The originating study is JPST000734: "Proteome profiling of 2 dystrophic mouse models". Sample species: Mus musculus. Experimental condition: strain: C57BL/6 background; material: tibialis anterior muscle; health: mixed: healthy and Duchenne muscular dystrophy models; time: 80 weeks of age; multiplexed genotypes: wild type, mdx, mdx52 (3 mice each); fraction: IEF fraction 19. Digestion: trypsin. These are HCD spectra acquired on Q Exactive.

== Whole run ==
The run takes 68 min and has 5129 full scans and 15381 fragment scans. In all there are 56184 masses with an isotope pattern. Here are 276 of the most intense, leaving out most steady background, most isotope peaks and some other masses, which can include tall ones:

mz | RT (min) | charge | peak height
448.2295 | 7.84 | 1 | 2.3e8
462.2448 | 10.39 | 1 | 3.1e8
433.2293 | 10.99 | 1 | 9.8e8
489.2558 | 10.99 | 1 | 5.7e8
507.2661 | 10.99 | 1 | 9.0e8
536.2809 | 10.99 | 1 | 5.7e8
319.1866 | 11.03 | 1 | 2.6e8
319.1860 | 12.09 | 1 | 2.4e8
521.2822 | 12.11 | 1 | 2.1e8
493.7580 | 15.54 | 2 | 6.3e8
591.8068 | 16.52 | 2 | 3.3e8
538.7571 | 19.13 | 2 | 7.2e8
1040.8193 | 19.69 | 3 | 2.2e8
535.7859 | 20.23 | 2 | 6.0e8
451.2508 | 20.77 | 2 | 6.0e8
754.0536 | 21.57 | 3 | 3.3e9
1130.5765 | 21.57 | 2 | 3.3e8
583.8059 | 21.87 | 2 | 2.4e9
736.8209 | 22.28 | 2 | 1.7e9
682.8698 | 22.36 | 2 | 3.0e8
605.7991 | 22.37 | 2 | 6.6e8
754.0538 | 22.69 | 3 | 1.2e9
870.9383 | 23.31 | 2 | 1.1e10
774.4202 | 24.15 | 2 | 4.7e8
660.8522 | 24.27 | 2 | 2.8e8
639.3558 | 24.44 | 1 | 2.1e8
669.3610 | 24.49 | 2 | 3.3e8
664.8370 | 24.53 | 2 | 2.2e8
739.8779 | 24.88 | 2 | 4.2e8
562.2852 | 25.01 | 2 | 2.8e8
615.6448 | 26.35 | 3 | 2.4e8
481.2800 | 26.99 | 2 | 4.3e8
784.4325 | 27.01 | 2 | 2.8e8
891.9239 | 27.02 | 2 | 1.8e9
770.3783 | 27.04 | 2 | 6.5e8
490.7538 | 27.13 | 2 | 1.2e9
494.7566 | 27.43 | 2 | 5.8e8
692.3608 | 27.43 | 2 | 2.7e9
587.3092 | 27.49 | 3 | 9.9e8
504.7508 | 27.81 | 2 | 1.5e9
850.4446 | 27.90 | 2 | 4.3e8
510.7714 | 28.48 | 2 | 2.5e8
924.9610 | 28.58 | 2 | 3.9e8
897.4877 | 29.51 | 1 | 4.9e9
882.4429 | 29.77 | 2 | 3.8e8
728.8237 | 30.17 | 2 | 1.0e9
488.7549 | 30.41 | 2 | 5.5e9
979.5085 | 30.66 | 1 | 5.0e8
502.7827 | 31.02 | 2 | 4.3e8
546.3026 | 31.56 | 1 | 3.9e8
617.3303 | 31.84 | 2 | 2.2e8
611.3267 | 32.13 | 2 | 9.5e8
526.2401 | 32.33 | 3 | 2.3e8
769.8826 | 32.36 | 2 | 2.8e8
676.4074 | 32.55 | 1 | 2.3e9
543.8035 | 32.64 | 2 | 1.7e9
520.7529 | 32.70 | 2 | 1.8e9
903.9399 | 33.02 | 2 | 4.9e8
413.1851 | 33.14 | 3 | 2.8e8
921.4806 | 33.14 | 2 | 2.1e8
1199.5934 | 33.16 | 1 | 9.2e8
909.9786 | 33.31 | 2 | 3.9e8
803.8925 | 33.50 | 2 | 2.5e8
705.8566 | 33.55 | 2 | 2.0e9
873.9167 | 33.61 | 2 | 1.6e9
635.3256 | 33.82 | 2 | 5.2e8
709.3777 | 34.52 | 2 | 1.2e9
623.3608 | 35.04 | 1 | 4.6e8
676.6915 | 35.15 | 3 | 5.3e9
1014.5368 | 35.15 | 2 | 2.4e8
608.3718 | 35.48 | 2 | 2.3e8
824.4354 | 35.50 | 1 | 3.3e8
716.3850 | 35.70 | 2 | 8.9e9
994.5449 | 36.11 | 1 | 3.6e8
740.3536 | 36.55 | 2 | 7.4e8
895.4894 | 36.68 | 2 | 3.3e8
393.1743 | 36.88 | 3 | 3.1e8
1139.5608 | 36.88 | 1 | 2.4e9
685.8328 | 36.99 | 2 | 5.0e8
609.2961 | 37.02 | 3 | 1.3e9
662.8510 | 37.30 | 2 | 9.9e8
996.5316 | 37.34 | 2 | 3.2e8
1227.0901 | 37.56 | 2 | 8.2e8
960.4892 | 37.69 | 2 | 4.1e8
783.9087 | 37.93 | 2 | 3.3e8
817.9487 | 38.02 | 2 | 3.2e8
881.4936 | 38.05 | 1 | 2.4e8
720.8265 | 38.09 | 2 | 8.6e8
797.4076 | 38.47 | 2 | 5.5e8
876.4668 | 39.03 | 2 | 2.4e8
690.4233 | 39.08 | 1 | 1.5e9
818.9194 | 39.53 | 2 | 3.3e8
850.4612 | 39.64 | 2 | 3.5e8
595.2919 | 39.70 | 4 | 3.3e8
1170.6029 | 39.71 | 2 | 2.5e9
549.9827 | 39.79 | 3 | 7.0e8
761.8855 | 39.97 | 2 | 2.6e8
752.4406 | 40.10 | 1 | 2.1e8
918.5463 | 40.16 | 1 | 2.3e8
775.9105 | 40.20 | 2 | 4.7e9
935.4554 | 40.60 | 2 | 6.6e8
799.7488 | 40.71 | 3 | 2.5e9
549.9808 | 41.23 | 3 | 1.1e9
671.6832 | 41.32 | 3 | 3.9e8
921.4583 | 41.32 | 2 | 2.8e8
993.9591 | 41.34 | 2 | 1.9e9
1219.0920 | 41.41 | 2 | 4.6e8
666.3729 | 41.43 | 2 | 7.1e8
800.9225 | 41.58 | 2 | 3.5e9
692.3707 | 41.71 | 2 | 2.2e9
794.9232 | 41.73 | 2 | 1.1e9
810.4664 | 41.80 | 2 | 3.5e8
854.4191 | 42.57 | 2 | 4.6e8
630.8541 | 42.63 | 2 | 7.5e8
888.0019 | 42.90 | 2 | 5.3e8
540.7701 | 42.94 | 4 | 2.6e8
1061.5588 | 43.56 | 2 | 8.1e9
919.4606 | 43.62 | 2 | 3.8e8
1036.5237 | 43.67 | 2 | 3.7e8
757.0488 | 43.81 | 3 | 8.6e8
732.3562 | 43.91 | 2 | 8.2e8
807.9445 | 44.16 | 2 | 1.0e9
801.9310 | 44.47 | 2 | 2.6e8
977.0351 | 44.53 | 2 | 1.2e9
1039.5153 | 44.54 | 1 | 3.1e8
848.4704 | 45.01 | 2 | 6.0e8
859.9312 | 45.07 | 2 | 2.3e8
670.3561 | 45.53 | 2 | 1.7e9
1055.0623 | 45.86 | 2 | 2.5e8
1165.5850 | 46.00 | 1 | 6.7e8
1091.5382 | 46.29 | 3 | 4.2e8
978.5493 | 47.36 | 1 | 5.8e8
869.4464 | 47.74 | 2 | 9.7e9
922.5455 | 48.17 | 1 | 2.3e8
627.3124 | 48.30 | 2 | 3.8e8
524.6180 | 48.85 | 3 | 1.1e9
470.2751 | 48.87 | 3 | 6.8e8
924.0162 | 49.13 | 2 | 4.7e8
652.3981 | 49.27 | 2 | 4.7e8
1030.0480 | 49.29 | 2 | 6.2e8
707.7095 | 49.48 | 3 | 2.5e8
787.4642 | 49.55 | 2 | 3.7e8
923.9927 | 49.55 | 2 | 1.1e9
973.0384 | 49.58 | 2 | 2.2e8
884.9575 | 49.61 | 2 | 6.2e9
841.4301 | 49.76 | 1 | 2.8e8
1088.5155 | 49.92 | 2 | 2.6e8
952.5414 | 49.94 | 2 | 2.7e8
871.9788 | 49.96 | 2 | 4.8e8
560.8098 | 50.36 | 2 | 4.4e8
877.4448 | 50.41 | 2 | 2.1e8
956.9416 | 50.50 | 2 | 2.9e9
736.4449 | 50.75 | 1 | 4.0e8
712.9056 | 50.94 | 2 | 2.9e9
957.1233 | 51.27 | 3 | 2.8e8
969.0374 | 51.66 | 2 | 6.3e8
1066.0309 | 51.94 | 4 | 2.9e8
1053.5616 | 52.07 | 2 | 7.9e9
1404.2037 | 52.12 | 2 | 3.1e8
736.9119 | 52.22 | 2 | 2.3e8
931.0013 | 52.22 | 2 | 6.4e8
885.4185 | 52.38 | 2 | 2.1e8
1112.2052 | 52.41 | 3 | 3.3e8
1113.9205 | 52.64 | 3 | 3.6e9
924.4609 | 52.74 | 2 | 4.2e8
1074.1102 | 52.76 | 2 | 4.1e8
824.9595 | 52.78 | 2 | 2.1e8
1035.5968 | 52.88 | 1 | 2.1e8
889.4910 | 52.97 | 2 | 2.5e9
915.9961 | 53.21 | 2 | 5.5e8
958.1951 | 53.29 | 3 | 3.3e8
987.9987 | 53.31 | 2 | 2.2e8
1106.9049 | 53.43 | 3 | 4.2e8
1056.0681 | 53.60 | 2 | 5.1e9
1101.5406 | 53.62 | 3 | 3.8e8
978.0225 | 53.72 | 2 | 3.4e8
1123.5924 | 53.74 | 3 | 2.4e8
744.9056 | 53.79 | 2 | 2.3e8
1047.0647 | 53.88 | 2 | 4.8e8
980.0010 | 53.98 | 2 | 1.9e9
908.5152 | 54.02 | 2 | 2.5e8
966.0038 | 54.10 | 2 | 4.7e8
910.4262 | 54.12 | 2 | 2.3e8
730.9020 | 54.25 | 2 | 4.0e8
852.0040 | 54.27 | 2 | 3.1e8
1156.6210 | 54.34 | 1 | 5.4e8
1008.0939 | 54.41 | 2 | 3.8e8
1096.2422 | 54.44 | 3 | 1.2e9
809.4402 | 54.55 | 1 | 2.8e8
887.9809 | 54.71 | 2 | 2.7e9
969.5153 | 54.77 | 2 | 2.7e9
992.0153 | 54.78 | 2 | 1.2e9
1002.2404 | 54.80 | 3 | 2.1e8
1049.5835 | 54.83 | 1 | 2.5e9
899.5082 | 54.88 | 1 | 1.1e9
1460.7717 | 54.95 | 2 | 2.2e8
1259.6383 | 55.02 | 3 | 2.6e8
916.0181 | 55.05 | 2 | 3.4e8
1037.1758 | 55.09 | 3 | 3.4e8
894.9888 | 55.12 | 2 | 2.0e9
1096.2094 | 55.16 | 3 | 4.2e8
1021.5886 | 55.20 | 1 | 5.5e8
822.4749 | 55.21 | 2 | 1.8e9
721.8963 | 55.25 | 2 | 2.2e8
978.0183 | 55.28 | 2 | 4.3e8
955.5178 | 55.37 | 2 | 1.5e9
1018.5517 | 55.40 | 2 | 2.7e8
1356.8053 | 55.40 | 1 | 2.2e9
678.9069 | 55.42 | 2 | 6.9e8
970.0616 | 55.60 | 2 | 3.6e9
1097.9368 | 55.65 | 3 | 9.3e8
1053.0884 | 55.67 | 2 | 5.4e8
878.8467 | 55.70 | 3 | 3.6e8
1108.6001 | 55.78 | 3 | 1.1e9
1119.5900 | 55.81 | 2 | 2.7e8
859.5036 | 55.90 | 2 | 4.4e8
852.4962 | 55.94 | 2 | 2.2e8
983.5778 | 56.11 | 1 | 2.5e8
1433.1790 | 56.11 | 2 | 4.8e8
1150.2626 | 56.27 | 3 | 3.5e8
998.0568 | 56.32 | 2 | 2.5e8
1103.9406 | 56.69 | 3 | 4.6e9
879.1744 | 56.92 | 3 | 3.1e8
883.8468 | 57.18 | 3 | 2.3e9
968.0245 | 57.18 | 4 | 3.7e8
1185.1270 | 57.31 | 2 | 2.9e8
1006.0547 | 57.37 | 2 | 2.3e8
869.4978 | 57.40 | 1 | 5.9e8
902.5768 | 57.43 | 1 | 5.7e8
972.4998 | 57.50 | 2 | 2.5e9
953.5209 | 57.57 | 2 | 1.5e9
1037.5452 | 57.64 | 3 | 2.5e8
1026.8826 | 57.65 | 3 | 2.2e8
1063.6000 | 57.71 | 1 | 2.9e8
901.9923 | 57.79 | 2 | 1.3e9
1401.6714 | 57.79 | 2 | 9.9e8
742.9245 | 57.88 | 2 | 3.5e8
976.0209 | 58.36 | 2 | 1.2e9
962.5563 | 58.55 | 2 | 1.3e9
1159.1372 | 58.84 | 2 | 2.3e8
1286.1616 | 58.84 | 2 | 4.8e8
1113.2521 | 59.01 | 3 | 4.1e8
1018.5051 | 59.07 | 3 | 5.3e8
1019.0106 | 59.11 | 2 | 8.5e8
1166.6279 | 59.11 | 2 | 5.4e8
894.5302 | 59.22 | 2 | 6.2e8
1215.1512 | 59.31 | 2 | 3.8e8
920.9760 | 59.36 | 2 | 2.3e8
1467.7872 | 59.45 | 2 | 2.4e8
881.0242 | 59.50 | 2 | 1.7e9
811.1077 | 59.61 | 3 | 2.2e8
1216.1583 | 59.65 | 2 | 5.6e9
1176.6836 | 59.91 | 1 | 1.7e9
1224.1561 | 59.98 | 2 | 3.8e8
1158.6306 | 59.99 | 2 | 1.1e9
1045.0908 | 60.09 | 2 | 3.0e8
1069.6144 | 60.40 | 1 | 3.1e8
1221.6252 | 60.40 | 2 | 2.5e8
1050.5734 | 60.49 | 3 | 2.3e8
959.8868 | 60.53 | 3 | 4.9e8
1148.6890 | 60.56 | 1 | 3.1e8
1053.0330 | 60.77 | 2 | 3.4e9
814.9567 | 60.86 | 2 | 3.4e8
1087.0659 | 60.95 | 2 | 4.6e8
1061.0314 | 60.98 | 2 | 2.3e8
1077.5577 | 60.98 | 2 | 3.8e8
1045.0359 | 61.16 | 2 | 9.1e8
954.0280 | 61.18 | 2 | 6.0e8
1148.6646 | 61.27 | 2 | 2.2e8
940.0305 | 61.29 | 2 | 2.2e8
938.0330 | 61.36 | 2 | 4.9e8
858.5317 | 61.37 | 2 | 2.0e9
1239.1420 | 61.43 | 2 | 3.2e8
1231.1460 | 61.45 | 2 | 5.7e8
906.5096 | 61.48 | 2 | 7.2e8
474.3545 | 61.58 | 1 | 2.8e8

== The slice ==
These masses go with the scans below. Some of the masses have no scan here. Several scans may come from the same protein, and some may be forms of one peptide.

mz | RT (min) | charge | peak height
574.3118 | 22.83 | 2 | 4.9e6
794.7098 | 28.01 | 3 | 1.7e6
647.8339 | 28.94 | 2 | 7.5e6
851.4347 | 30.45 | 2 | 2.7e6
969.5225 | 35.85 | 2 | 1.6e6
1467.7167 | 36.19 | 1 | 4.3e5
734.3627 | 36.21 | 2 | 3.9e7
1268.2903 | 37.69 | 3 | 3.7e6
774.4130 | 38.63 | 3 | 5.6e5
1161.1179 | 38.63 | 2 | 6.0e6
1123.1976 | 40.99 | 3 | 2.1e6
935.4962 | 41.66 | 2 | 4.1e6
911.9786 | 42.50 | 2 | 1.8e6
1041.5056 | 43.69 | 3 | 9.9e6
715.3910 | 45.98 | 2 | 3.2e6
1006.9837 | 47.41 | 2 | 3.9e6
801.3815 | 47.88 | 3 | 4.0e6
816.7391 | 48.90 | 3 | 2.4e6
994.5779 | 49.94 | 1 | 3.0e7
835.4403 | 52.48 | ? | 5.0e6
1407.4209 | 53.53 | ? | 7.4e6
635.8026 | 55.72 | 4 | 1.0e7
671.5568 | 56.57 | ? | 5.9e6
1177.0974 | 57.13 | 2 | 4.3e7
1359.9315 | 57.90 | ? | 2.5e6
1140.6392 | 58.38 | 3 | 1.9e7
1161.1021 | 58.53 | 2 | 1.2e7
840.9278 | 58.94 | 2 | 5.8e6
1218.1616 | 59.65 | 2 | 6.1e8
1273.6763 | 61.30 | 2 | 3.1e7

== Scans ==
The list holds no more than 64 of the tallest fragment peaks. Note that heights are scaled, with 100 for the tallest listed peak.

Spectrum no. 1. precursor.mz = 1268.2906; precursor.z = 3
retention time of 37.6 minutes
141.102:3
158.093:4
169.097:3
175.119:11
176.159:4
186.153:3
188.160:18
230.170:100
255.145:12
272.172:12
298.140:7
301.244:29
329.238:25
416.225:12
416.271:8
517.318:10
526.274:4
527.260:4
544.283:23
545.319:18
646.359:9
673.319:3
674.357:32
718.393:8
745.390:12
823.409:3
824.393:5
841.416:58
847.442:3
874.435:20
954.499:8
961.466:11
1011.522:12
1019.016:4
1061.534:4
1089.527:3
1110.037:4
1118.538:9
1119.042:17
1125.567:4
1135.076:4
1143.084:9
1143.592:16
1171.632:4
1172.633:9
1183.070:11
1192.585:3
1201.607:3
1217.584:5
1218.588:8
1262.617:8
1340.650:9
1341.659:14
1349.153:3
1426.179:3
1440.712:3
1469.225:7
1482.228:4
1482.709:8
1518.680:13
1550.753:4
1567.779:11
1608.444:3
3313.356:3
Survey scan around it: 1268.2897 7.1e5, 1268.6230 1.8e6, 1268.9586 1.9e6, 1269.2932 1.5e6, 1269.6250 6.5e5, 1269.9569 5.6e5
Identified fragments: cleaved tag = 230.170, y8 = 841.416, b4 = 674.357, a1 = 301.244, b1 = 329.238, y5 = 544.283, b6 = 874.435, b16^2 iso1 = 1119.042, y20^2 iso1 = 1143.592, y13 iso1 = 1341.659, b11 = 1518.680, y4 = 416.225, y10 = 1011.522, b5 = 745.390, y2 = 272.172, y2-NH3 = 255.145, b7 = 961.466, y15 = 1567.779, y1 = 175.119, a3 = 517.318, b16^2 = 1118.538, y13 = 1340.650, a4 = 646.359, y20^2 = 1143.084, y9 = 954.499, b2 = 416.271, p-NH3^3 = 1262.617, internal-PAE = 298.140, y8-NH3 = 824.393, b9 = 1217.584, y15-NH3 = 1550.753, b16-NH3^2 = 1110.037, y5-H2O = 526.274, y5-NH3 = 527.260, y11 = 1125.567, a8 = 1061.534, y1-NH3 = 158.093, y8-H2O = 823.409, y23-NH3^2 = 1349.153, b8 = 1089.527, internal-PA-CO = 141.102, internal-PA = 169.097
Best candidate: (tmt)-VSEEAESQQWDTSK(tmt)GDQVSQNGLPAEQGSPR [high]

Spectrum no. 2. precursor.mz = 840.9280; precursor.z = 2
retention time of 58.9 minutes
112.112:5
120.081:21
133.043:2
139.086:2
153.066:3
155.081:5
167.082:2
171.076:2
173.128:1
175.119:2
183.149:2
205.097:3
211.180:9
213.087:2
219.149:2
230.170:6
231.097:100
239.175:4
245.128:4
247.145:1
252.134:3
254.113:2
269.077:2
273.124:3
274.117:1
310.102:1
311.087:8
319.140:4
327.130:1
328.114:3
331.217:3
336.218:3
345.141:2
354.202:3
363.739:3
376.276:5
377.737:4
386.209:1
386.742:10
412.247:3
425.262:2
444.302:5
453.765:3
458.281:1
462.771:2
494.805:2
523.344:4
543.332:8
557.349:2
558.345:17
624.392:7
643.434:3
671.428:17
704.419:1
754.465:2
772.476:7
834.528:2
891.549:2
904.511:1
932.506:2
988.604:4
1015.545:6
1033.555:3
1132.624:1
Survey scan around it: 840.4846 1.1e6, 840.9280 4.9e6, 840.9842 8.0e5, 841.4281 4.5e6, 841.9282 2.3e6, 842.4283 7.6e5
Identified fragments: y2 = 231.097, imm(F) = 120.081, b3 = 558.345, b4 = 671.428, b5 = 772.476, cleaved tag = 230.170, b7-H2O = 1015.545, b2 = 444.302, internal-FGN = 319.140, internal-FG = 205.097, b1 = 331.217, b7 = 1033.555, a4 = 643.434, y3-NH3 = 328.114, b5-H2O = 754.465, y2-H2O = 213.087, internal-VF-CO = 219.149, b6 = 932.506, imm(C(cam)) = 133.043, y3 = 345.141, a6 = 904.511, b8 = 1132.624, internal-VF = 247.145, y3-H2O = 327.130
Best candidate: (tmt)-TLNLTC(cam)TVFGNPD [high]

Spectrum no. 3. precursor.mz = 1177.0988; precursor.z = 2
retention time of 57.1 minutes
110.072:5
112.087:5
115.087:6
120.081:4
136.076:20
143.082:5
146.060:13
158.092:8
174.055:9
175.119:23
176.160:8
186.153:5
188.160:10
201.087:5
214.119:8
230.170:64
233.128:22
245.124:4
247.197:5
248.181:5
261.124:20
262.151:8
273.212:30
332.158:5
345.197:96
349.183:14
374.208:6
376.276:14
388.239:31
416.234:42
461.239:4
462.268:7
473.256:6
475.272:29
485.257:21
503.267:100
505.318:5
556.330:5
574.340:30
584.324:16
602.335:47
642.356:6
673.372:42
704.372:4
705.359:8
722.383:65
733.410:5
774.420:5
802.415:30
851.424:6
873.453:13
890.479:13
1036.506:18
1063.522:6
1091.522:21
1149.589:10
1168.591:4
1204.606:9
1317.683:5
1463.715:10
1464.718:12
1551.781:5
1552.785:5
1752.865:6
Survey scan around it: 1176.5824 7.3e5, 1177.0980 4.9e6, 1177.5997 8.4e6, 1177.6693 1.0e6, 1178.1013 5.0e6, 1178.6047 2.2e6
Identified fragments: b3 = 503.267, b1 = 345.197, y6 = 722.383, cleaved tag = 230.170, b4 = 602.335, b2 = 416.234, b5 = 673.372, a2 = 388.239, a4 = 574.340, b6 = 802.415, a3 = 475.272, y1 = 175.119, internal-PY-CO = 233.128, b3-H2O = 485.257, b8 = 1091.522, internal-PY = 261.124, imm(Y) = 136.076, y9 = 1036.506, b4-H2O = 584.324, y3 = 349.183, b7 = 873.453, y12-NH3 iso1 = 1464.718, y12-NH3 = 1463.715, y10 = 1149.589, b9 = 1204.606, y6-NH3 = 705.359, y1-NH3 = 158.092, y2 = 262.151, y4 = 462.268, internal-PYL = 374.208, a8 = 1063.522, y7 = 851.424, imm(R-NH3) = 112.087, y13 iso1 = 1552.785, internal-AE = 201.087, y3-NH3 = 332.158, a6 = 774.420, y13 = 1551.781, b10 = 1317.683, y6-H2O = 704.372, internal-PYLS = 461.239, p-NH3^2 = 1168.591, y2-NH3 = 245.124
Best candidate: (tmt)-DASVAEAW(diox)LLGQEPYLSSR [fairly high]

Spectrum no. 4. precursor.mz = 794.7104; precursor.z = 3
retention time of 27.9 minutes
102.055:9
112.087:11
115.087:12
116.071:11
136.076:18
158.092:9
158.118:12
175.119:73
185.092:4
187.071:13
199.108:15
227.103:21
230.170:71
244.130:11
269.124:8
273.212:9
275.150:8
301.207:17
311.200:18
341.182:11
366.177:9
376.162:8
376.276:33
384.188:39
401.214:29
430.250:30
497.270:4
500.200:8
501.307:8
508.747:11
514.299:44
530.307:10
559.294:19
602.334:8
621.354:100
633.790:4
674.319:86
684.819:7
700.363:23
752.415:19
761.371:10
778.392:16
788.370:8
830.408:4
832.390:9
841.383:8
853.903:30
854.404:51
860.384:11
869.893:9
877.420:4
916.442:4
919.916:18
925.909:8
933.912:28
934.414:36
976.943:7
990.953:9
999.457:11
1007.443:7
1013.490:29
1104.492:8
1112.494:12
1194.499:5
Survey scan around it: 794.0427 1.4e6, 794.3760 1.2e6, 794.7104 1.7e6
Identified fragments: b4 = 674.319, y1 = 175.119, cleaved tag = 230.170, y15^2 iso1 = 854.404, y4 = 514.299, y3-NH3 = 384.188, b15^2 iso1 = 934.414, y15^2 = 853.903, b2 = 430.250, y9 = 1013.490, y3 = 401.214, b15^2 = 933.912, y6 = 700.363, internal-PE = 227.103, b3 = 559.294, imm(Y) = 136.076, b1 = 301.207, internal-TP = 199.108, internal-GE = 187.071, b7-NH3 = 999.457, b7^2 = 508.747, b6 = 860.384, imm(R-NH3) = 112.087, a1 = 273.212, y1-NH3 = 158.092, imm(E) = 102.055, a6 = 832.390, p-NH3^3 = 788.370, internal-PSEGE = 500.200, b9^2 = 633.790, y8 = 916.442, internal-PS = 185.092, y4-NH3 = 497.270
Best candidate: (tmt)-AEEN(deam)GERYSTPSEGEIPER picked at isotope +2 [fairly high]

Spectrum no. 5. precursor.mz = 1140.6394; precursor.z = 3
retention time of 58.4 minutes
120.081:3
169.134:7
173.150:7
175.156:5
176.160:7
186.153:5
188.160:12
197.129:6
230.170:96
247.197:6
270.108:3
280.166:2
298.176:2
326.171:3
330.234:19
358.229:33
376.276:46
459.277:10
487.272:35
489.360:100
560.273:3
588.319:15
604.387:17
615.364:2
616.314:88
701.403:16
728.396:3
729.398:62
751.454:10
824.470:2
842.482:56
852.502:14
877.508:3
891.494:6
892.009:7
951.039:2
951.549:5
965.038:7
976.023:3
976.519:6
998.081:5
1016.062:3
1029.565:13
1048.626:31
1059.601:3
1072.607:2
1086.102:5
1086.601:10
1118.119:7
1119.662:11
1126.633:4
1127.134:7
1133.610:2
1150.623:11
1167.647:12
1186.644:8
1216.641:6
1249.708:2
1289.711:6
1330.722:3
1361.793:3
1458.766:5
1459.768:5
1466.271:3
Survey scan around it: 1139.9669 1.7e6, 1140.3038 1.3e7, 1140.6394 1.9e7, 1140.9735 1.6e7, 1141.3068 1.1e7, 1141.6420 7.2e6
Identified fragments: y2 = 489.360, cleaved tag = 230.170, b3 = 616.314, b4 = 729.398, b5 = 842.482, y1 = 376.276, b2 = 487.272, b1 = 358.229, y7 = 1048.626, a1 = 330.234, y3 = 604.387, a4 = 701.403, a3 = 588.319, y5 = 852.502, b13^2 = 1029.565, b8 = 1167.647, b15^2 = 1150.623, y8 = 1119.662, y4 = 751.454, b14^2 iso1 = 1086.601, a2 = 459.277, internal-PV-CO = 169.134, y15-NH3^2 = 1118.119, b12^2 = 965.038, y15^2 iso1 = 1127.134, internal-PV = 197.129, y13^2 = 998.081, b14^2 = 1086.102, y15^2 = 1126.633, y10 = 1361.793, internal-PLD = 326.171, imm(F) = 120.081, internal-PVTFD = 560.273, internal-PVT-H2O = 280.166, internal-PVT = 298.176, internal-QEK(tmt) = 615.364, b5-H2O = 824.470
Best candidate: (tmt)-QEEILPLDQEK(tmt)FELEAPVTFDLK(tmt) picked at isotope +1 [high]

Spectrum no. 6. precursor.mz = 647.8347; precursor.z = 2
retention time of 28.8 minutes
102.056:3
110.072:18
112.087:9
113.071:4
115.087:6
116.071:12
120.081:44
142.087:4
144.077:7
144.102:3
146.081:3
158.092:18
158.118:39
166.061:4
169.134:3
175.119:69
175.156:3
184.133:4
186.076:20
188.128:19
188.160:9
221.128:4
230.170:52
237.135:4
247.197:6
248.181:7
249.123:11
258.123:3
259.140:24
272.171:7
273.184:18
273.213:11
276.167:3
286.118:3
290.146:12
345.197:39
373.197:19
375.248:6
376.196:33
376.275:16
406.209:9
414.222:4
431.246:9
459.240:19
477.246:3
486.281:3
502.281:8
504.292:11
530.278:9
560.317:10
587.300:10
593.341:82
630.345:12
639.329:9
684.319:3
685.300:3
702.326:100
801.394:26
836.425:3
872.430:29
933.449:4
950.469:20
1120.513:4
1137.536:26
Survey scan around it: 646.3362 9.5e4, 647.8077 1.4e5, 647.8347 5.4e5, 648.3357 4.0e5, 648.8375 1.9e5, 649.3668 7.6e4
Identified fragments: b5 = 702.326, y5 = 593.341, y1 = 175.119, cleaved tag = 230.170, imm(F) = 120.081, b1 = 345.197, b7 = 872.430, b6 = 801.394, y2-NH3 = 259.140, y9 = 950.469, b2 = 459.240, y1-NH3 = 158.092, internal-FT = 249.123, b4 = 587.300, y3-NH3 = 406.209, imm(R-NH3) = 112.087, a2 = 431.246, b3 = 530.278, a3 = 502.281, internal-FT-CO = 221.128, y9-NH3 = 933.449, b5-NH3 = 685.300, y2 = 276.167, b5-H2O = 684.319, y4-NH3 = 477.246, y8 = 836.425
Best candidate: (tmt)-DNAGDVAFTR [high]

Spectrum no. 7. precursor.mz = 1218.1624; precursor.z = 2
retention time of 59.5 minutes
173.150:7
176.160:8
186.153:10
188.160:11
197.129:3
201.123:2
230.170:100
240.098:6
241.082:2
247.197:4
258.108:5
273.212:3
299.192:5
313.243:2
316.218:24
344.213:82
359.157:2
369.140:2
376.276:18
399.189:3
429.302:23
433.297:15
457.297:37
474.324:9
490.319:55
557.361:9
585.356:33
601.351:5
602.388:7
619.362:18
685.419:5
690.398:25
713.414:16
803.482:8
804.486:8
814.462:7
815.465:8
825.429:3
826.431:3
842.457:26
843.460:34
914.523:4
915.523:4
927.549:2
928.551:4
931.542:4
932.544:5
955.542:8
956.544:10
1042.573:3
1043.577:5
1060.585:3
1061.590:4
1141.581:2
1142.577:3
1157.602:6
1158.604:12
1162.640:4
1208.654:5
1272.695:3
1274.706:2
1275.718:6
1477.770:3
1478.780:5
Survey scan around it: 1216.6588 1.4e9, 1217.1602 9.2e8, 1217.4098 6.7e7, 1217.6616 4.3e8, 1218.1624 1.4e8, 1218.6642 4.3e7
Identified fragments: cleaved tag = 230.170, b1 = 344.213, b2 = 457.297, b3 = 585.356, a1 = 316.218, a2 = 429.302, y1 = 376.276, y2 = 433.297, a3 = 557.361, p-H2O^2 = 1208.654, y12 = 1478.780, b5-H2O iso1 = 826.431, b5-H2O = 825.429
Best candidate: (tmt)-NLQEEISDLTDQVSLSGK(tmt) picked at isotope +1 [medium]

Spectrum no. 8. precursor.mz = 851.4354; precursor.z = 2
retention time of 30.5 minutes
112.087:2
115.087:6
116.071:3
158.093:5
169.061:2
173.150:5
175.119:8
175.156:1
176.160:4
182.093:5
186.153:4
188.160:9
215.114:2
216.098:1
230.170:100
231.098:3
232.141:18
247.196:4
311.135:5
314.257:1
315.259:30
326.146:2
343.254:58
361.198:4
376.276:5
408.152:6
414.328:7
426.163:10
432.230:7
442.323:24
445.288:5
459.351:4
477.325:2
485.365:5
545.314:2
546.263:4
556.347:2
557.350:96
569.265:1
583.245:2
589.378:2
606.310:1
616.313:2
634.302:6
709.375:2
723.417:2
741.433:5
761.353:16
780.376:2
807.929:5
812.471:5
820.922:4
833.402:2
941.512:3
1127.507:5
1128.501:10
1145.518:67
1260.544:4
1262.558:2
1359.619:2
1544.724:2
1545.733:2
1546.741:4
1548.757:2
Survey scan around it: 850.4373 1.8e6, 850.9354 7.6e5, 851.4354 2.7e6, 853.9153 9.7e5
Identified fragments: cleaved tag = 230.170, b3 = 557.350, y11 = 1145.518, b1 = 343.254, a1 = 315.259, b2 = 442.323, y2 = 232.141, y7 = 761.353, y11-NH3 = 1128.501, y1 = 175.119, a2 = 414.328, y11-H2O = 1127.507, b6 = 812.471, y1-NH3 = 158.093, b5 = 741.433, y5 = 546.263, y12 = 1260.544, b7 = 941.512, y13 = 1359.619, y2-NH3 = 215.114, b5-H2O = 723.417, imm(R-NH3) = 112.087, internal-SQ = 216.098
Best candidate: (tmt)-LVDPSAESQGQEGR [high]

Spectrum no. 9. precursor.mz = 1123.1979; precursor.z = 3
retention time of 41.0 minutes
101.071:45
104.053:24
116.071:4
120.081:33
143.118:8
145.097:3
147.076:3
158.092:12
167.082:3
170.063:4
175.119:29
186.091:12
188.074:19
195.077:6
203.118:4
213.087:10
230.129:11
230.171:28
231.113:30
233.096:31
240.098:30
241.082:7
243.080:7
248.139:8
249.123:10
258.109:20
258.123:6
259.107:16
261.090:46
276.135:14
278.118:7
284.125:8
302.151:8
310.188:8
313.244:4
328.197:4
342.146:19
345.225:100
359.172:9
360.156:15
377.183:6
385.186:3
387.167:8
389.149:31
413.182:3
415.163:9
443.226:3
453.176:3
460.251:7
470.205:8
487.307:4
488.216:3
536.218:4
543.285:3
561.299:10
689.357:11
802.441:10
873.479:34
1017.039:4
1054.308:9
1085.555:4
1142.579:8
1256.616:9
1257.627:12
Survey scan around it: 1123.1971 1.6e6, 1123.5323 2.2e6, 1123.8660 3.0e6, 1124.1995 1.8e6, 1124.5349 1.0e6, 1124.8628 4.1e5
Identified fragments: y3 = 345.225, b2 = 261.090, imm(Q) = 101.071, y8 = 873.479, imm(F) = 120.081, a2 = 233.096, b3 = 389.149, internal-FT-H2O = 231.113, internal-EQ-H2O = 240.098, y1 = 175.119, cleaved tag = 230.171, imm(M) = 104.053, internal-EQ = 258.109, internal-QF = 276.135, y1-NH3 = 158.092, y13 iso1 = 1257.627, y6 = 689.357, internal-PD = 213.087, internal-FT = 249.123, y5 = 561.299, y7 = 802.441, internal-QFT-H2O = 359.172, y13 = 1256.616, internal-PDA = 284.125, internal-QF-CO = 248.139, y11 = 1142.579, y4 = 460.251, b2-H2O = 243.080, internal-QFT = 377.183, y3-NH3 = 328.197, internal-EK(tmt) = 487.307, y10 = 1085.555, b4 = 536.218, y4-NH3 = 443.226, y10^2 = 543.285
Best candidate: MEQFTAQNEEEK(tmt)TGGMAGGGPDALQTDGLR [fairly high]

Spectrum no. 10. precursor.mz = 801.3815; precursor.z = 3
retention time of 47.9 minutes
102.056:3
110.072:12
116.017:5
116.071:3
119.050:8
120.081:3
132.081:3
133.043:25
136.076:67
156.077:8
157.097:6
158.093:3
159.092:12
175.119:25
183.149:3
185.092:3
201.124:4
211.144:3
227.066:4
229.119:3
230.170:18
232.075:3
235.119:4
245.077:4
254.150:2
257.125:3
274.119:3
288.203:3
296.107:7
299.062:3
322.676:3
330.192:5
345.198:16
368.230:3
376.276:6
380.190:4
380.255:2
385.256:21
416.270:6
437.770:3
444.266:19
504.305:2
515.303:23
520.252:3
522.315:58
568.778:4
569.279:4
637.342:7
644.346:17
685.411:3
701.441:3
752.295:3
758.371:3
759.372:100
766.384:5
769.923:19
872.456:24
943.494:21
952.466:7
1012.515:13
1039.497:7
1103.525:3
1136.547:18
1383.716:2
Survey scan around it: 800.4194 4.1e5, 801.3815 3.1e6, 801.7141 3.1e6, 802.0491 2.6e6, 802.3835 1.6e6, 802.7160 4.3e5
Identified fragments: b5 = 759.372, imm(Y) = 136.076, y4 = 522.315, y1 = 175.119, imm(C(cam)) = 133.043, b6 = 872.456, b3 = 515.303, b7 = 943.494, y3 = 385.256, b2 = 444.266, cleaved tag = 230.170, y9 = 1136.547, b4 = 644.346, b1 = 345.198, imm(W) = 159.092, imm(H) = 110.072, y8 = 1039.497, y5 = 637.342, y7 = 952.466, internal-PS-CO = 157.097, a2 = 416.270, y6 = 766.384, internal-ED = 245.077, internal-HP = 235.119, internal-DL-CO = 201.124, y9^2 iso1 = 569.279, internal-ED-H2O = 227.066, y9^2 = 568.778, b8 = 1103.525, internal-SW = 274.119, internal-PL-CO = 183.149, internal-PS = 185.092, y3-NH3 = 368.230, internal-AC(cam) = 232.075, imm(E) = 102.056, y2 = 288.203, internal-DL = 229.119, internal-PSWEDH = 752.295, internal-PL = 211.144, y1-NH3 = 158.093, y8^2 = 520.252, y4-H2O = 504.305
Best candidate: (tmt)-DVAEDLAC(cam)YPSWEDHPLR [high]

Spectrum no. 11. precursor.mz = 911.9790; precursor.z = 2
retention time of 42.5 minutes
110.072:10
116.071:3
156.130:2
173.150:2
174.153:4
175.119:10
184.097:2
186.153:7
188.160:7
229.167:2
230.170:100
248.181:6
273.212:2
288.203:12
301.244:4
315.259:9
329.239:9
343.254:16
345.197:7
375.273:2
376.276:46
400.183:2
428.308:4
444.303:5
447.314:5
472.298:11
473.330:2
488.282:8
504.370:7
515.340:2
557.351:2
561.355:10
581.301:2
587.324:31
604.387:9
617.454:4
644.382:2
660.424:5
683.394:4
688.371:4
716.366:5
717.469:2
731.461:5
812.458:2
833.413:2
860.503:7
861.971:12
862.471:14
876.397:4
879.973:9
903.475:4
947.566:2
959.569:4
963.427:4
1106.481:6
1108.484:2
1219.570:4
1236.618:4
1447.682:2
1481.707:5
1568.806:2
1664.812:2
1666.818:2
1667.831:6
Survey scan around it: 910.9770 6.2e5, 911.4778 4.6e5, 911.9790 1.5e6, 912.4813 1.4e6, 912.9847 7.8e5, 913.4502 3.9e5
Identified fragments: cleaved tag = 230.170, y1 = 376.276, b3 = 587.324, b1 = 343.254, b2 = 472.298, a1 = 315.259, y2 = 604.387, b7 = 1106.481, b4 = 716.366, a2 = 444.303, b8 = 1219.570, a4 = 688.371, b5 = 876.397, y3 = 717.469, b9 = 1447.682, y5 = 947.566
Best candidate: (tmt)-LEDEC(cam)TELK(succ)K(tmt) [fairly high]

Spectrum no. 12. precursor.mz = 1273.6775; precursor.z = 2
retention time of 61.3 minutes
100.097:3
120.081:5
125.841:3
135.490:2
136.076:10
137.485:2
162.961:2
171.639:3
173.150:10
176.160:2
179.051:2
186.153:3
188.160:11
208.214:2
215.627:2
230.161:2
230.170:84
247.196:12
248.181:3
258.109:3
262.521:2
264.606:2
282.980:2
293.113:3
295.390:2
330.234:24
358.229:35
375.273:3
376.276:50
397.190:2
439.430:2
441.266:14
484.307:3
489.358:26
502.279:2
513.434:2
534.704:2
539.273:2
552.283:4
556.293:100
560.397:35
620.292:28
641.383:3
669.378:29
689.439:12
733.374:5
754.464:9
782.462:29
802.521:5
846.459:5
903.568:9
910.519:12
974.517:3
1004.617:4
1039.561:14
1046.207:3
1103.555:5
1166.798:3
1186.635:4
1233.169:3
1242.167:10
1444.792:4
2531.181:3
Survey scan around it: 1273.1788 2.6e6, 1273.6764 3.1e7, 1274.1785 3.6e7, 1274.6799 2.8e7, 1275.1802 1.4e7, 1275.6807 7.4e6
Identified fragments: b3-CH4SO = 556.293, cleaved tag = 230.170, y1 = 376.276, y3 = 560.397, b1 = 358.229, b4-CH4SO = 669.378, b5-CH4SO = 782.462, b3 = 620.292, y2 = 489.358, a1 = 330.234, b2-CH4SO = 441.266, b7-CH4SO = 1039.561, y4 = 689.439, b6-CH4SO = 910.519, imm(Y) = 136.076, y6 = 903.568, b5 = 846.459, b7 = 1103.555, y5 = 802.521, imm(F) = 120.081, b4 = 733.374, y7 = 1004.617, b8-CH4SO = 1186.635, b6 = 974.517
Best candidate: (tmt)-QM(ox)DLLQEFYETTLEALK(tmt) [high]

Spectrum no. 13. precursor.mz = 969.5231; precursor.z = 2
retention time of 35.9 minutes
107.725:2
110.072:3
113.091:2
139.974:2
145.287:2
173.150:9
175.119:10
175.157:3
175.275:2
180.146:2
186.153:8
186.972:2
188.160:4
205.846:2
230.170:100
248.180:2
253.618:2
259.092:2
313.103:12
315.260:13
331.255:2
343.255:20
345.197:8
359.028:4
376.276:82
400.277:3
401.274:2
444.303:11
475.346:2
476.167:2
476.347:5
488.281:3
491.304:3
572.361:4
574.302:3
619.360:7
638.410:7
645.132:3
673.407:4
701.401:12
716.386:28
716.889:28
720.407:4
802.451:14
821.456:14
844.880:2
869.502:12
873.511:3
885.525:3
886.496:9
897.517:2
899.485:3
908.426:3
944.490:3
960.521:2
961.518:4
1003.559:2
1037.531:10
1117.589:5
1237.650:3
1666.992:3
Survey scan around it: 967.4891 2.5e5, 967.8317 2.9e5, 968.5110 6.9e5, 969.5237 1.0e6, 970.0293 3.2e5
Identified fragments: cleaved tag = 230.170, y1 = 376.276, b1 = 343.255, y5 = 821.456, b5 = 802.451, a1 = 315.260, b4 = 701.401, b2 = 444.303, y7 = 1037.531, y3 = 619.360, b8 = 1117.589, a4 = 673.407, b3 = 572.361, y4 = 720.407, y2 = 491.304, y9 = 1237.650, p-H2O^2 = 960.521
Best candidate: (tmt)-LTQETVTDTTQDK(tmt) [high]

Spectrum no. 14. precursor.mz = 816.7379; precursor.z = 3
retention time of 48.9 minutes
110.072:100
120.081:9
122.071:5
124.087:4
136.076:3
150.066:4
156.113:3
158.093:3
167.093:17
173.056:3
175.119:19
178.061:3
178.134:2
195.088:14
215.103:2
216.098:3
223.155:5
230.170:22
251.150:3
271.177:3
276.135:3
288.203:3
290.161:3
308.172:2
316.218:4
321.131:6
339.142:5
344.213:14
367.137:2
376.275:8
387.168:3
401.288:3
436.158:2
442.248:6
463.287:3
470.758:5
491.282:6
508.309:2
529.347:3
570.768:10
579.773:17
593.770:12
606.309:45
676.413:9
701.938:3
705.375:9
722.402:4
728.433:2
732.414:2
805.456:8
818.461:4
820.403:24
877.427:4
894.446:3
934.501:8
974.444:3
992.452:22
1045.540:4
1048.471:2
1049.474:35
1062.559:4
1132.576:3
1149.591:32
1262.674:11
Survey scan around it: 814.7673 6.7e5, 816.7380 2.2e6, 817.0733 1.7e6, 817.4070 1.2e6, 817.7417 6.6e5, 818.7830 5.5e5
Identified fragments: imm(H) = 110.072, b3 = 606.309, b8 = 1049.474, y9 = 1149.591, b5 = 820.403, cleaved tag = 230.170, b7 = 992.452, y1 = 175.119, internal-GH-CO = 167.093, b1 = 344.213, internal-GH = 195.088, b9^2 = 593.770, y10 = 1262.674, y5 = 676.413, b4 = 705.375, imm(F) = 120.081, y7 = 934.501, y6 = 805.456, b2 = 491.282, internal-HI-CO = 223.155, y8 = 1062.559, y8-NH3 = 1045.540, a1 = 316.218, b6 = 877.427, internal-HI = 251.150, y2 = 288.203, a2 = 463.287, y4 = 529.347, internal-FQ = 276.135, y1-NH3 = 158.093, internal-DG = 173.056, internal-SQ = 216.098, y3 = 401.288, b7-H2O = 974.444, y2-NH3 = 271.177, internal-GHI = 308.172, internal-GDGH = 367.137, internal-DV = 215.103
Best candidate: (tmt)-NFDVDGDGHISQEEFQIIR [high]

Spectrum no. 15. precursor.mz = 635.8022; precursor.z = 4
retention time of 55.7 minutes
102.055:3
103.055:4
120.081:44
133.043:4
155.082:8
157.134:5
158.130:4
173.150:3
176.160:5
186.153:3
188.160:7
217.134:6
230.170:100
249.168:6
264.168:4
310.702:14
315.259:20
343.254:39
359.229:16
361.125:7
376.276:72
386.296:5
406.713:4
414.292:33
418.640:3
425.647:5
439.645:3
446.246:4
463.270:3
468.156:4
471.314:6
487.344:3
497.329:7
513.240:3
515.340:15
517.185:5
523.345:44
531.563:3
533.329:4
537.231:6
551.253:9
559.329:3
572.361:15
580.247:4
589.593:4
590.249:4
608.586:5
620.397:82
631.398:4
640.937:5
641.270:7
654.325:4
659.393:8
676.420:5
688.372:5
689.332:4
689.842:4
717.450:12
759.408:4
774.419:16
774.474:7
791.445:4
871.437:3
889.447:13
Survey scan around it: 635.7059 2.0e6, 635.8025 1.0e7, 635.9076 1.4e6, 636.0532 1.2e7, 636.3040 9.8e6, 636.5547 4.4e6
Identified fragments: cleaved tag = 230.170, y3 = 620.397, y1 = 376.276, y2 = 523.345, imm(F) = 120.081, b1 = 343.254, b2 = 414.292, a1 = 315.259, b6 = 774.419, y4^2 = 359.229, b4 = 572.361, b3 = 515.340, y3^2 = 310.702, b7 = 889.447, y4 = 717.450, internal-GP = 155.082, b5 = 659.393, y5 = 774.474, b3-H2O = 497.329, a2 = 386.296, imm(C(cam)) = 133.043, a5 = 631.398, a3 = 487.344, b7-H2O = 871.437
Best candidate: (tmt)-LATGSDDNC(cam)AAFFEGPPFK(tmt) with a calcium ion in place of two protons (+37.947 Da) (unlocalised) [fairly high]

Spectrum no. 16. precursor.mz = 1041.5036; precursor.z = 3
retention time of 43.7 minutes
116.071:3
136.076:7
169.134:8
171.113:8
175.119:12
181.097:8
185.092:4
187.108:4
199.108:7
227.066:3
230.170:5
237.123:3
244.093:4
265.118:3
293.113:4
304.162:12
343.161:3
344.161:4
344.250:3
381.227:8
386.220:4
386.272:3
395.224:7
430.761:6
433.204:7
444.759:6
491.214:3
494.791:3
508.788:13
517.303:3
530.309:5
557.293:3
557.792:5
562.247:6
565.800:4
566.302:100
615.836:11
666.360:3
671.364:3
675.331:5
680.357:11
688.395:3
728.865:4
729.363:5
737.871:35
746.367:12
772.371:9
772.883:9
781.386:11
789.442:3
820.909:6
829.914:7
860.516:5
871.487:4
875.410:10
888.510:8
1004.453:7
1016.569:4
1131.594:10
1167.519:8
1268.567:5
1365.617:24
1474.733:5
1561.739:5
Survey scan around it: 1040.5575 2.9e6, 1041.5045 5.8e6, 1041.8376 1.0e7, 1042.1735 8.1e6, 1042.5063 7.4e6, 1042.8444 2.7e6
Identified fragments: b8^2 = 566.302, b11^2 = 737.871, y11 = 1365.617, b7^2 = 508.788, y2 = 304.162, y1 = 175.119, y6 = 746.367, b10^2 = 680.357, b9^2 = 615.836, b12^2 = 781.386, b8 = 1131.594, y7 = 875.410, y9 = 1167.519, internal-PT-CO = 171.113, internal-PT-H2O = 181.097, b6 = 888.510, y8 = 1004.453, internal-PT = 199.108, imm(Y) = 136.076, b5^2 = 395.224, y3 = 433.204, b13^2 = 829.914, y4 = 562.247, b13-H2O^2 = 820.909, b6^2 = 444.759, y10 = 1268.567, y5 = 675.331, b11 = 1474.733, b8-NH3^2 = 557.792, a6 = 860.516, cleaved tag = 230.170, b11-NH3^2 = 729.363, b7 = 1016.569, b6-NH3 = 871.487, b11-H2O^2 = 728.865, internal-QD = 244.093, internal-YE = 293.113, b5-H2O^2 = 386.220, internal-SP = 185.092, b5 = 789.442, b4 = 688.395, b8-H2O^2 = 557.293, b4-NH3 = 671.364, b1 = 386.272, internal-TY = 265.118, internal-PTYE = 491.214, internal-VQD = 343.161, internal-TY-CO = 237.123
Best candidate: (tmt)-RTSNTVQDVEDSPVPTYEEALEEER [high]

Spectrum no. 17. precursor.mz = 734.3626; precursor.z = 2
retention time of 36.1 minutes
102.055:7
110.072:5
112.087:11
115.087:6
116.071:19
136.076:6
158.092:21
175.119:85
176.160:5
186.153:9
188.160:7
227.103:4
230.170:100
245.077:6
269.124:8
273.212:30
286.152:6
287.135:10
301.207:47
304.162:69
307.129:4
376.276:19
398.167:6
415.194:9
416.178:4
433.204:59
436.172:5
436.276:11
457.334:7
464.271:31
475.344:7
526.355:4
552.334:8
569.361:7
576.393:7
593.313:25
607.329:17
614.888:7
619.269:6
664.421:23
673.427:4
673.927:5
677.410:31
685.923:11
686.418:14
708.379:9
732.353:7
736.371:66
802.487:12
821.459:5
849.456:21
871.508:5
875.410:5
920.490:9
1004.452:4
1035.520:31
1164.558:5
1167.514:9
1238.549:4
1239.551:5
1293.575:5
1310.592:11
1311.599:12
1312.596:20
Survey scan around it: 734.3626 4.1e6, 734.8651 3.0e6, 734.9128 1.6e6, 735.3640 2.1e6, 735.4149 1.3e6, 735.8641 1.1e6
Identified fragments: cleaved tag = 230.170, y1 = 175.119, y2 = 304.162, b4 = 736.371, y3 = 433.204, b1 = 301.207, b2 = 464.271, b7 = 1035.520, a1 = 273.212, b3 = 593.313, b5 = 849.456, y1-NH3 = 158.092, imm(R-NH3) = 112.087, a2 = 436.276, y2-NH3 = 287.135, y3-H2O = 415.194, y9 = 1167.514, b6 = 920.490, a4 = 708.379, imm(E) = 102.055, y6 = 732.353, internal-DE = 245.077, y5 = 619.269, y2-H2O = 286.152, imm(Y) = 136.076, y7 = 875.410, internal-YEE(me) = 436.172, b8 = 1164.558, a5 = 821.459, y8 = 1004.452, y3-NH3 = 416.178
Best candidate: (tmt)-AYEE(me)IADEER [fairly high]

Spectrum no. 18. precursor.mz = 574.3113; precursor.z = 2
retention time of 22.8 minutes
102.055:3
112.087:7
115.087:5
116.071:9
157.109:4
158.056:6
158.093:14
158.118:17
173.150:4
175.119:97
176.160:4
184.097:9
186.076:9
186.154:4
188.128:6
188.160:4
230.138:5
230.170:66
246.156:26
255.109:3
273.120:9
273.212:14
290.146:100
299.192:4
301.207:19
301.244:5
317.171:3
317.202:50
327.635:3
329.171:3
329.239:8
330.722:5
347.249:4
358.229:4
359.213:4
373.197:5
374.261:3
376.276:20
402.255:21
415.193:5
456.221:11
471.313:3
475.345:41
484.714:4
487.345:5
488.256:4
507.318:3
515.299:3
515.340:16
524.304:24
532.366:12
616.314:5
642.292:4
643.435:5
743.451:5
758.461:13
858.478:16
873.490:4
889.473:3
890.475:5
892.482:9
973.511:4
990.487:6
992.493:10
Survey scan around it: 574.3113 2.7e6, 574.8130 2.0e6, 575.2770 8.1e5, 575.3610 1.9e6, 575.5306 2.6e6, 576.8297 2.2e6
Identified fragments: y2 = 290.146, y1 = 175.119, cleaved tag = 230.170, b2 = 402.255, b1 = 301.207, b5 = 858.478, b3 = 515.340, y1-NH3 = 158.093, a1 = 273.212, y2-NH3 = 273.120, imm(R-NH3) = 112.087, a3 = 487.345, b4 = 743.451, y1-H2O = 157.109, b6 = 973.511, a2 = 374.261
Best candidate: (tmt)-ATLK(succ)DDR [fairly high]

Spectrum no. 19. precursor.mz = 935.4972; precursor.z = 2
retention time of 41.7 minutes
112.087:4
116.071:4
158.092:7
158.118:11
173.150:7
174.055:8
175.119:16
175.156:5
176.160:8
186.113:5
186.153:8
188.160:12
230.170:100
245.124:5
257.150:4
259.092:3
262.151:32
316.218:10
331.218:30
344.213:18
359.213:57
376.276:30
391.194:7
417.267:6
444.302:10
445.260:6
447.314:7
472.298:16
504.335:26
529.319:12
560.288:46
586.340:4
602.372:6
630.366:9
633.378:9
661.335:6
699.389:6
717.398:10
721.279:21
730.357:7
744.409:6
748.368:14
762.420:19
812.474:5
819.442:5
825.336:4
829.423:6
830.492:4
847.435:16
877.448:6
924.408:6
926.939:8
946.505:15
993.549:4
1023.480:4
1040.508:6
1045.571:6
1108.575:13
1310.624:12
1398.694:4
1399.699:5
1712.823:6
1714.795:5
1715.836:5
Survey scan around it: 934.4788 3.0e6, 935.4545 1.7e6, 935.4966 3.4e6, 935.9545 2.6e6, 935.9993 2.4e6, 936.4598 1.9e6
Identified fragments: cleaved tag = 230.170, b1 = 359.213, a1 = 331.218, y1 = 376.276, y3 = 504.335, y5 = 762.420, b2 = 472.298, b8 = 1108.575, b3 = 529.319, a2 = 444.302, b5 = 717.398, y4 = 633.378, b4 = 630.366, y2 = 447.314, y6 = 877.448, a4 = 602.372, b5-H2O = 699.389, y7 = 1040.508, y5-H2O = 744.409, y11 iso1 = 1399.699, b6-H2O = 812.474, y11 = 1398.694, b7 = 993.549, y7-NH3 = 1023.480
Best candidate: (tmt)-EIGTSLYDEEGAK(tmt) [high]

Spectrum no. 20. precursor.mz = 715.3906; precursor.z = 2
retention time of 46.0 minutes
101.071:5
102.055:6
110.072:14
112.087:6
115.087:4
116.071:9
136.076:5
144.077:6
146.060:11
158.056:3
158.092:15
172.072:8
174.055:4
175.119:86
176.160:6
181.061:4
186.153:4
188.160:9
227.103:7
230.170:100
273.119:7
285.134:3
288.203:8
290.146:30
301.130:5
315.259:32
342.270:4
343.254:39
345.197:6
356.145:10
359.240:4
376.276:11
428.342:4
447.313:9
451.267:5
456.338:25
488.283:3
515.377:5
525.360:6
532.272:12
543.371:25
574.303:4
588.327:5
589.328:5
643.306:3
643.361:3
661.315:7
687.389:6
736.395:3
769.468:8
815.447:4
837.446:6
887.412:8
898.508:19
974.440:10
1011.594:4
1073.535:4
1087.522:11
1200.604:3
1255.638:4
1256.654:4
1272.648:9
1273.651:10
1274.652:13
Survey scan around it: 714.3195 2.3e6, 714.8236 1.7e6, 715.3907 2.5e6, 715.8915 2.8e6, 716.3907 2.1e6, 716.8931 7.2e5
Identified fragments: cleaved tag = 230.170, y1 = 175.119, b1 = 343.254, a1 = 315.259, y2 = 290.146, b3 = 543.371, b2 = 456.338, b6 = 898.508, y1-NH3 = 158.092, y4 = 532.272, y9 = 1087.522, internal-PEE = 356.145, y8 = 974.440, b5 = 769.468, y7 = 887.412, internal-PE = 227.103, y5 = 661.315, y2-NH3 = 273.119, imm(R-NH3) = 112.087, b3-H2O = 525.360, imm(E) = 102.055, a3 = 515.377, b7 = 1011.594, a2 = 428.342, y5-H2O = 643.306
Best candidate: (tmt)-ILSPEELEDR [high]

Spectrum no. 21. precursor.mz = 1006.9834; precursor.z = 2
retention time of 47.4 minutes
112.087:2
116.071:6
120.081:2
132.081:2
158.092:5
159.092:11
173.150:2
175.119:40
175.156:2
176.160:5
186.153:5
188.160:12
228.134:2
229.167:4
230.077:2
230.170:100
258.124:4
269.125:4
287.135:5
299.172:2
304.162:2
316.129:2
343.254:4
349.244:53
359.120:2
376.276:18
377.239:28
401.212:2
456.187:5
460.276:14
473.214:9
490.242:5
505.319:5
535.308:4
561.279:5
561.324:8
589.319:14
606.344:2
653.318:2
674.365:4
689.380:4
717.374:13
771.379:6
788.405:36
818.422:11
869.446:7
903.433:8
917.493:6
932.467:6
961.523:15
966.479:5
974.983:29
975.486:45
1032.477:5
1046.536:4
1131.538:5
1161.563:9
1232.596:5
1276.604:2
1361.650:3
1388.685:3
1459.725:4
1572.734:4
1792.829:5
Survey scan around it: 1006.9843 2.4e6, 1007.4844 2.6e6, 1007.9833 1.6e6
Identified fragments: cleaved tag = 230.170, a1 = 349.244, p-CH4SO^2 iso1 = 975.486, y1 = 175.119, y6 = 788.405, p-CH4SO^2 = 974.983, b1 = 377.239, b2-CH4SO = 460.276, b3-CH4SO = 589.319, b4-CH4SO = 717.374, b5-CH4SO = 818.422, imm(W) = 159.092, b8-CH4SO = 1161.563, y3-NH3 = 473.214, y7 = 903.433, b6-CH4SO = 917.493, y6-NH3 = 771.379, y4 = 561.279, y9 = 1131.538, y3 = 490.242, y2-NH3 = 287.135, y10 = 1232.596, y1-NH3 = 158.092, y8 = 1032.477, y5 = 674.365, b11-CH4SO = 1459.725, b7-CH4SO = 1046.536, y13-CH4SO = 1572.734, b10-CH4SO = 1388.685, imm(R-NH3) = 112.087, b3 = 653.318, internal-NLA = 299.172, internal-EDN = 359.120, imm(F) = 120.081, y2 = 304.162
Best candidate: (tmt)-FM(ox)EQTVEDNLAWER [high]

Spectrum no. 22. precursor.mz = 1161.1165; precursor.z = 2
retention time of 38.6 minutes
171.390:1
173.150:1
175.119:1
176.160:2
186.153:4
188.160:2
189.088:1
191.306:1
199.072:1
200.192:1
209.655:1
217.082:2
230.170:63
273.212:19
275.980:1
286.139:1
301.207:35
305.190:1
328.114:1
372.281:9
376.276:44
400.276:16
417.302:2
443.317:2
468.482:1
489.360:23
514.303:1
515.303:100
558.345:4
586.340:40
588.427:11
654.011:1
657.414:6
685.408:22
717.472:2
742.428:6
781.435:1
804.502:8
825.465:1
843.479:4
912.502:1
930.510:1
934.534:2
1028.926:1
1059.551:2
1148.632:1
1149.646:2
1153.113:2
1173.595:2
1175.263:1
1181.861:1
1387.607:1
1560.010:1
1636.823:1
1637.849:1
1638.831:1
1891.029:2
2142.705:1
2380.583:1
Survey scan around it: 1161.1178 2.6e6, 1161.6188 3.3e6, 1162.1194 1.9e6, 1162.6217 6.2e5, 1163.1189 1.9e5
Identified fragments: b3 = 515.303, cleaved tag = 230.170, y1 = 376.276, b4 = 586.340, b1 = 301.207, y2 = 489.360, b5 = 685.408, a1 = 273.212, b2 = 400.276, y3 = 588.427, a2 = 372.281, y5 = 804.502, a5 = 657.414, b6 = 742.428, a4 = 558.345, b7 = 843.479, y4 = 717.472, internal-SE = 217.082, b9 = 1059.551, b10 = 1173.595, y8 = 1148.632, internal-SE-H2O = 199.072, y13 = 1636.823, b7-H2O = 825.465, b8-H2O = 912.502, b8 = 930.510, internal-TS = 189.088, internal-VN(deam)A = 286.139
Best candidate: (tmt)-AVN(deam)AVGTSENSQESEVIK(tmt) [high]

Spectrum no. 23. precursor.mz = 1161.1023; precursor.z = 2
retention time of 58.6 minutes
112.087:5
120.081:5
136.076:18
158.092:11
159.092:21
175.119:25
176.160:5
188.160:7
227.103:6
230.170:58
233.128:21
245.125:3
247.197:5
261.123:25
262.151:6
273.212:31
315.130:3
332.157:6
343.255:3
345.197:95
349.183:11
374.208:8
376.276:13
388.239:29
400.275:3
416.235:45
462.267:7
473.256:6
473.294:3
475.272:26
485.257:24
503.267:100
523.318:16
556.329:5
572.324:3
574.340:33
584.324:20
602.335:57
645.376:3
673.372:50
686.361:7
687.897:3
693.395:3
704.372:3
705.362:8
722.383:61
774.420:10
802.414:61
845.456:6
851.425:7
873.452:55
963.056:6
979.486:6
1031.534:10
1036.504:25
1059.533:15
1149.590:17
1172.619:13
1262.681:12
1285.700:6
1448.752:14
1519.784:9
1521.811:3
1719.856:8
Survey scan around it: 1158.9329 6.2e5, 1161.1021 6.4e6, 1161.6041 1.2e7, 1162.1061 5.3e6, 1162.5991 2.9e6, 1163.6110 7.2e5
Relative to scan 3, the neutral mass is about 31.99 Da lighter. Shared peaks include that scan's y1, y2, y3, y4, y6, y7, y9 and y10. Moved by the same mass: scan 3's b8 to 1059.533, b9 to 1172.619, b10 to 1285.700, y13 to 1519.784.
Identified fragments: b3 = 503.267, b1 = 345.197, y6 = 722.383, b6 = 802.414, cleaved tag = 230.170, b4 = 602.335, b7 = 873.452, b5 = 673.372, b2 = 416.235, a4 = 574.340, a2 = 388.239, a3 = 475.272, internal-PY = 261.123, y1 = 175.119, y9 = 1036.504, b3-H2O = 485.257, imm(W) = 159.092, internal-PY-CO = 233.128, b4-H2O = 584.324, imm(Y) = 136.076, y10 = 1149.590, b8 = 1059.533, y12 = 1448.752, b9 = 1172.619, y11 = 1262.681, y3 = 349.183, y1-NH3 = 158.092, a6 = 774.420, a8 = 1031.534, y13 = 1519.784, y15 = 1719.856, y6-NH3 = 705.362, internal-PYL = 374.208, y4 = 462.267, y7 = 851.425, a7 = 845.456, y3-NH3 = 332.157, y2 = 262.151, internal-EP = 227.103, b10 = 1285.700, y8 = 979.486, imm(R-NH3) = 112.087, internal-GQE = 315.130, y6-H2O = 704.372, y2-NH3 = 245.125, a5 = 645.376
Best candidate: (tmt)-DASVAEAWLLGQEPYLSSR [high]

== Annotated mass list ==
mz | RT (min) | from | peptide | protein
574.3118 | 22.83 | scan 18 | (tmt)-ATLK(succ)DDR | Myom2
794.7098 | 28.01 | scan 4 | (tmt)-AEEN(deam)GERYSTPSEGEIPER picked at isotope +2 | Ttn
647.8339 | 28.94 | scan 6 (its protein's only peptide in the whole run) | (tmt)-DNAGDVAFTR | Ltf (rests on one peptide)
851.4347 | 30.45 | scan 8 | (tmt)-LVDPSAESQGQEGR | Ttn (or a close relative)
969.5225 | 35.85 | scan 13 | (tmt)-LTQETVTDTTQDK(tmt) | Myh7b
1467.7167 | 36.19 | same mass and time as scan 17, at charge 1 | (tmt)-AYEE(me)IADEER | Myom2
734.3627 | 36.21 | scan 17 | (tmt)-AYEE(me)IADEER | Myom2
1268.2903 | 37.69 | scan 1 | (tmt)-VSEEAESQQWDTSK(tmt)GDQVSQNGLPAEQGSPR | Sptbn1
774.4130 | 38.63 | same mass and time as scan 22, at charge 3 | (tmt)-AVN(deam)AVGTSENSQESEVIK(tmt) | Myom2
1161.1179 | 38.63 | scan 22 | (tmt)-AVN(deam)AVGTSENSQESEVIK(tmt) | Myom2
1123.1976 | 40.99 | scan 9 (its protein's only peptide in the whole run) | MEQFTAQNEEEK(tmt)TGGMAGGGPDALQTDGLR | Synpo2 (rests on one peptide)
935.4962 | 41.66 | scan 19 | (tmt)-EIGTSLYDEEGAK(tmt) | Pgk1
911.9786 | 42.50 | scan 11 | (tmt)-LEDEC(cam)TELK(succ)K(tmt) | Myh7b
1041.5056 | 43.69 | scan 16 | (tmt)-RTSNTVQDVEDSPVPTYEEALEEER | Ttn
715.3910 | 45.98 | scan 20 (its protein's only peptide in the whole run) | (tmt)-ILSPEELEDR | Chd1l (rests on one peptide)
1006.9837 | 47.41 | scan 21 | (tmt)-FM(ox)EQTVEDNLAWER | Myom2
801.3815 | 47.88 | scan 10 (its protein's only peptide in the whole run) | (tmt)-DVAEDLAC(cam)YPSWEDHPLR | Tcaf2 (rests on one peptide)
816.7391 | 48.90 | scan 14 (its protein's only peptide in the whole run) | (tmt)-NFDVDGDGHISQEEFQIIR | Rasgrp2 (rests on one peptide)
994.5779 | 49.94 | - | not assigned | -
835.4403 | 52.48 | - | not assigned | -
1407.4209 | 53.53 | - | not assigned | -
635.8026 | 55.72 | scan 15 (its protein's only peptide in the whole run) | (tmt)-LATGSDDNC(cam)AAFFEGPPFK(tmt), carrying a calcium ion in place of two protons (+37.947 Da) at an undetermined site | Wdr1 (rests on one peptide)
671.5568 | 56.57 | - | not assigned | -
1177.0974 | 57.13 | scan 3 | (tmt)-DASVAEAW(diox)LLGQEPYLSSR | Sptbn1
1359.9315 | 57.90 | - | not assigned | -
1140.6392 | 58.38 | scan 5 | (tmt)-QEEILPLDQEK(tmt)FELEAPVTFDLK(tmt) picked at isotope +1 | Ttn
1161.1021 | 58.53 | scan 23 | (tmt)-DASVAEAWLLGQEPYLSSR | Sptbn1
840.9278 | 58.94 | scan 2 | (tmt)-TLNLTC(cam)TVFGNPD | Myom2
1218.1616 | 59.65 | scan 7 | (tmt)-NLQEEISDLTDQVSLSGK(tmt) picked at isotope +1 (uncertain) | Myh7b, if the peptide is right
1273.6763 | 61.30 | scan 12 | (tmt)-QM(ox)DLLQEFYETTLEALK(tmt) | Cops2

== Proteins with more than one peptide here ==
- Scans 1, 3 and 23: 2 peptides of Spectrin beta chain, non-erythrocytic 1 (Sptbn1, Q62261). These scans cover residues 2025-2043 and 2109-2139 of its 2363 residues.
- Scans 2, 17, 18, 21 and 22: 5 peptides of Myomesin 2 (Myom2, Q14BI5). These scans cover residues 130-143, 686-703, 946-955, 1200-1206 and 1361-1373 of its 1463 residues.
- Scans 4, 5, 8 and 16: 4 peptides of Isoform 3 of Titin (Ttn, A2ASS6-3). These scans cover residues 4378-4402, 4501-4523, 4914-4932 and 5258-5271 of its 5508 residues. 1 of the peptides could also come from a close relative.
- Scans 11 and 13: 2 peptides of Myosin-7B (Myh7b, A2AQP0). These scans cover residues 950-959 and 1068-1080 of its 1941 residues. Scan 7 may belong here too.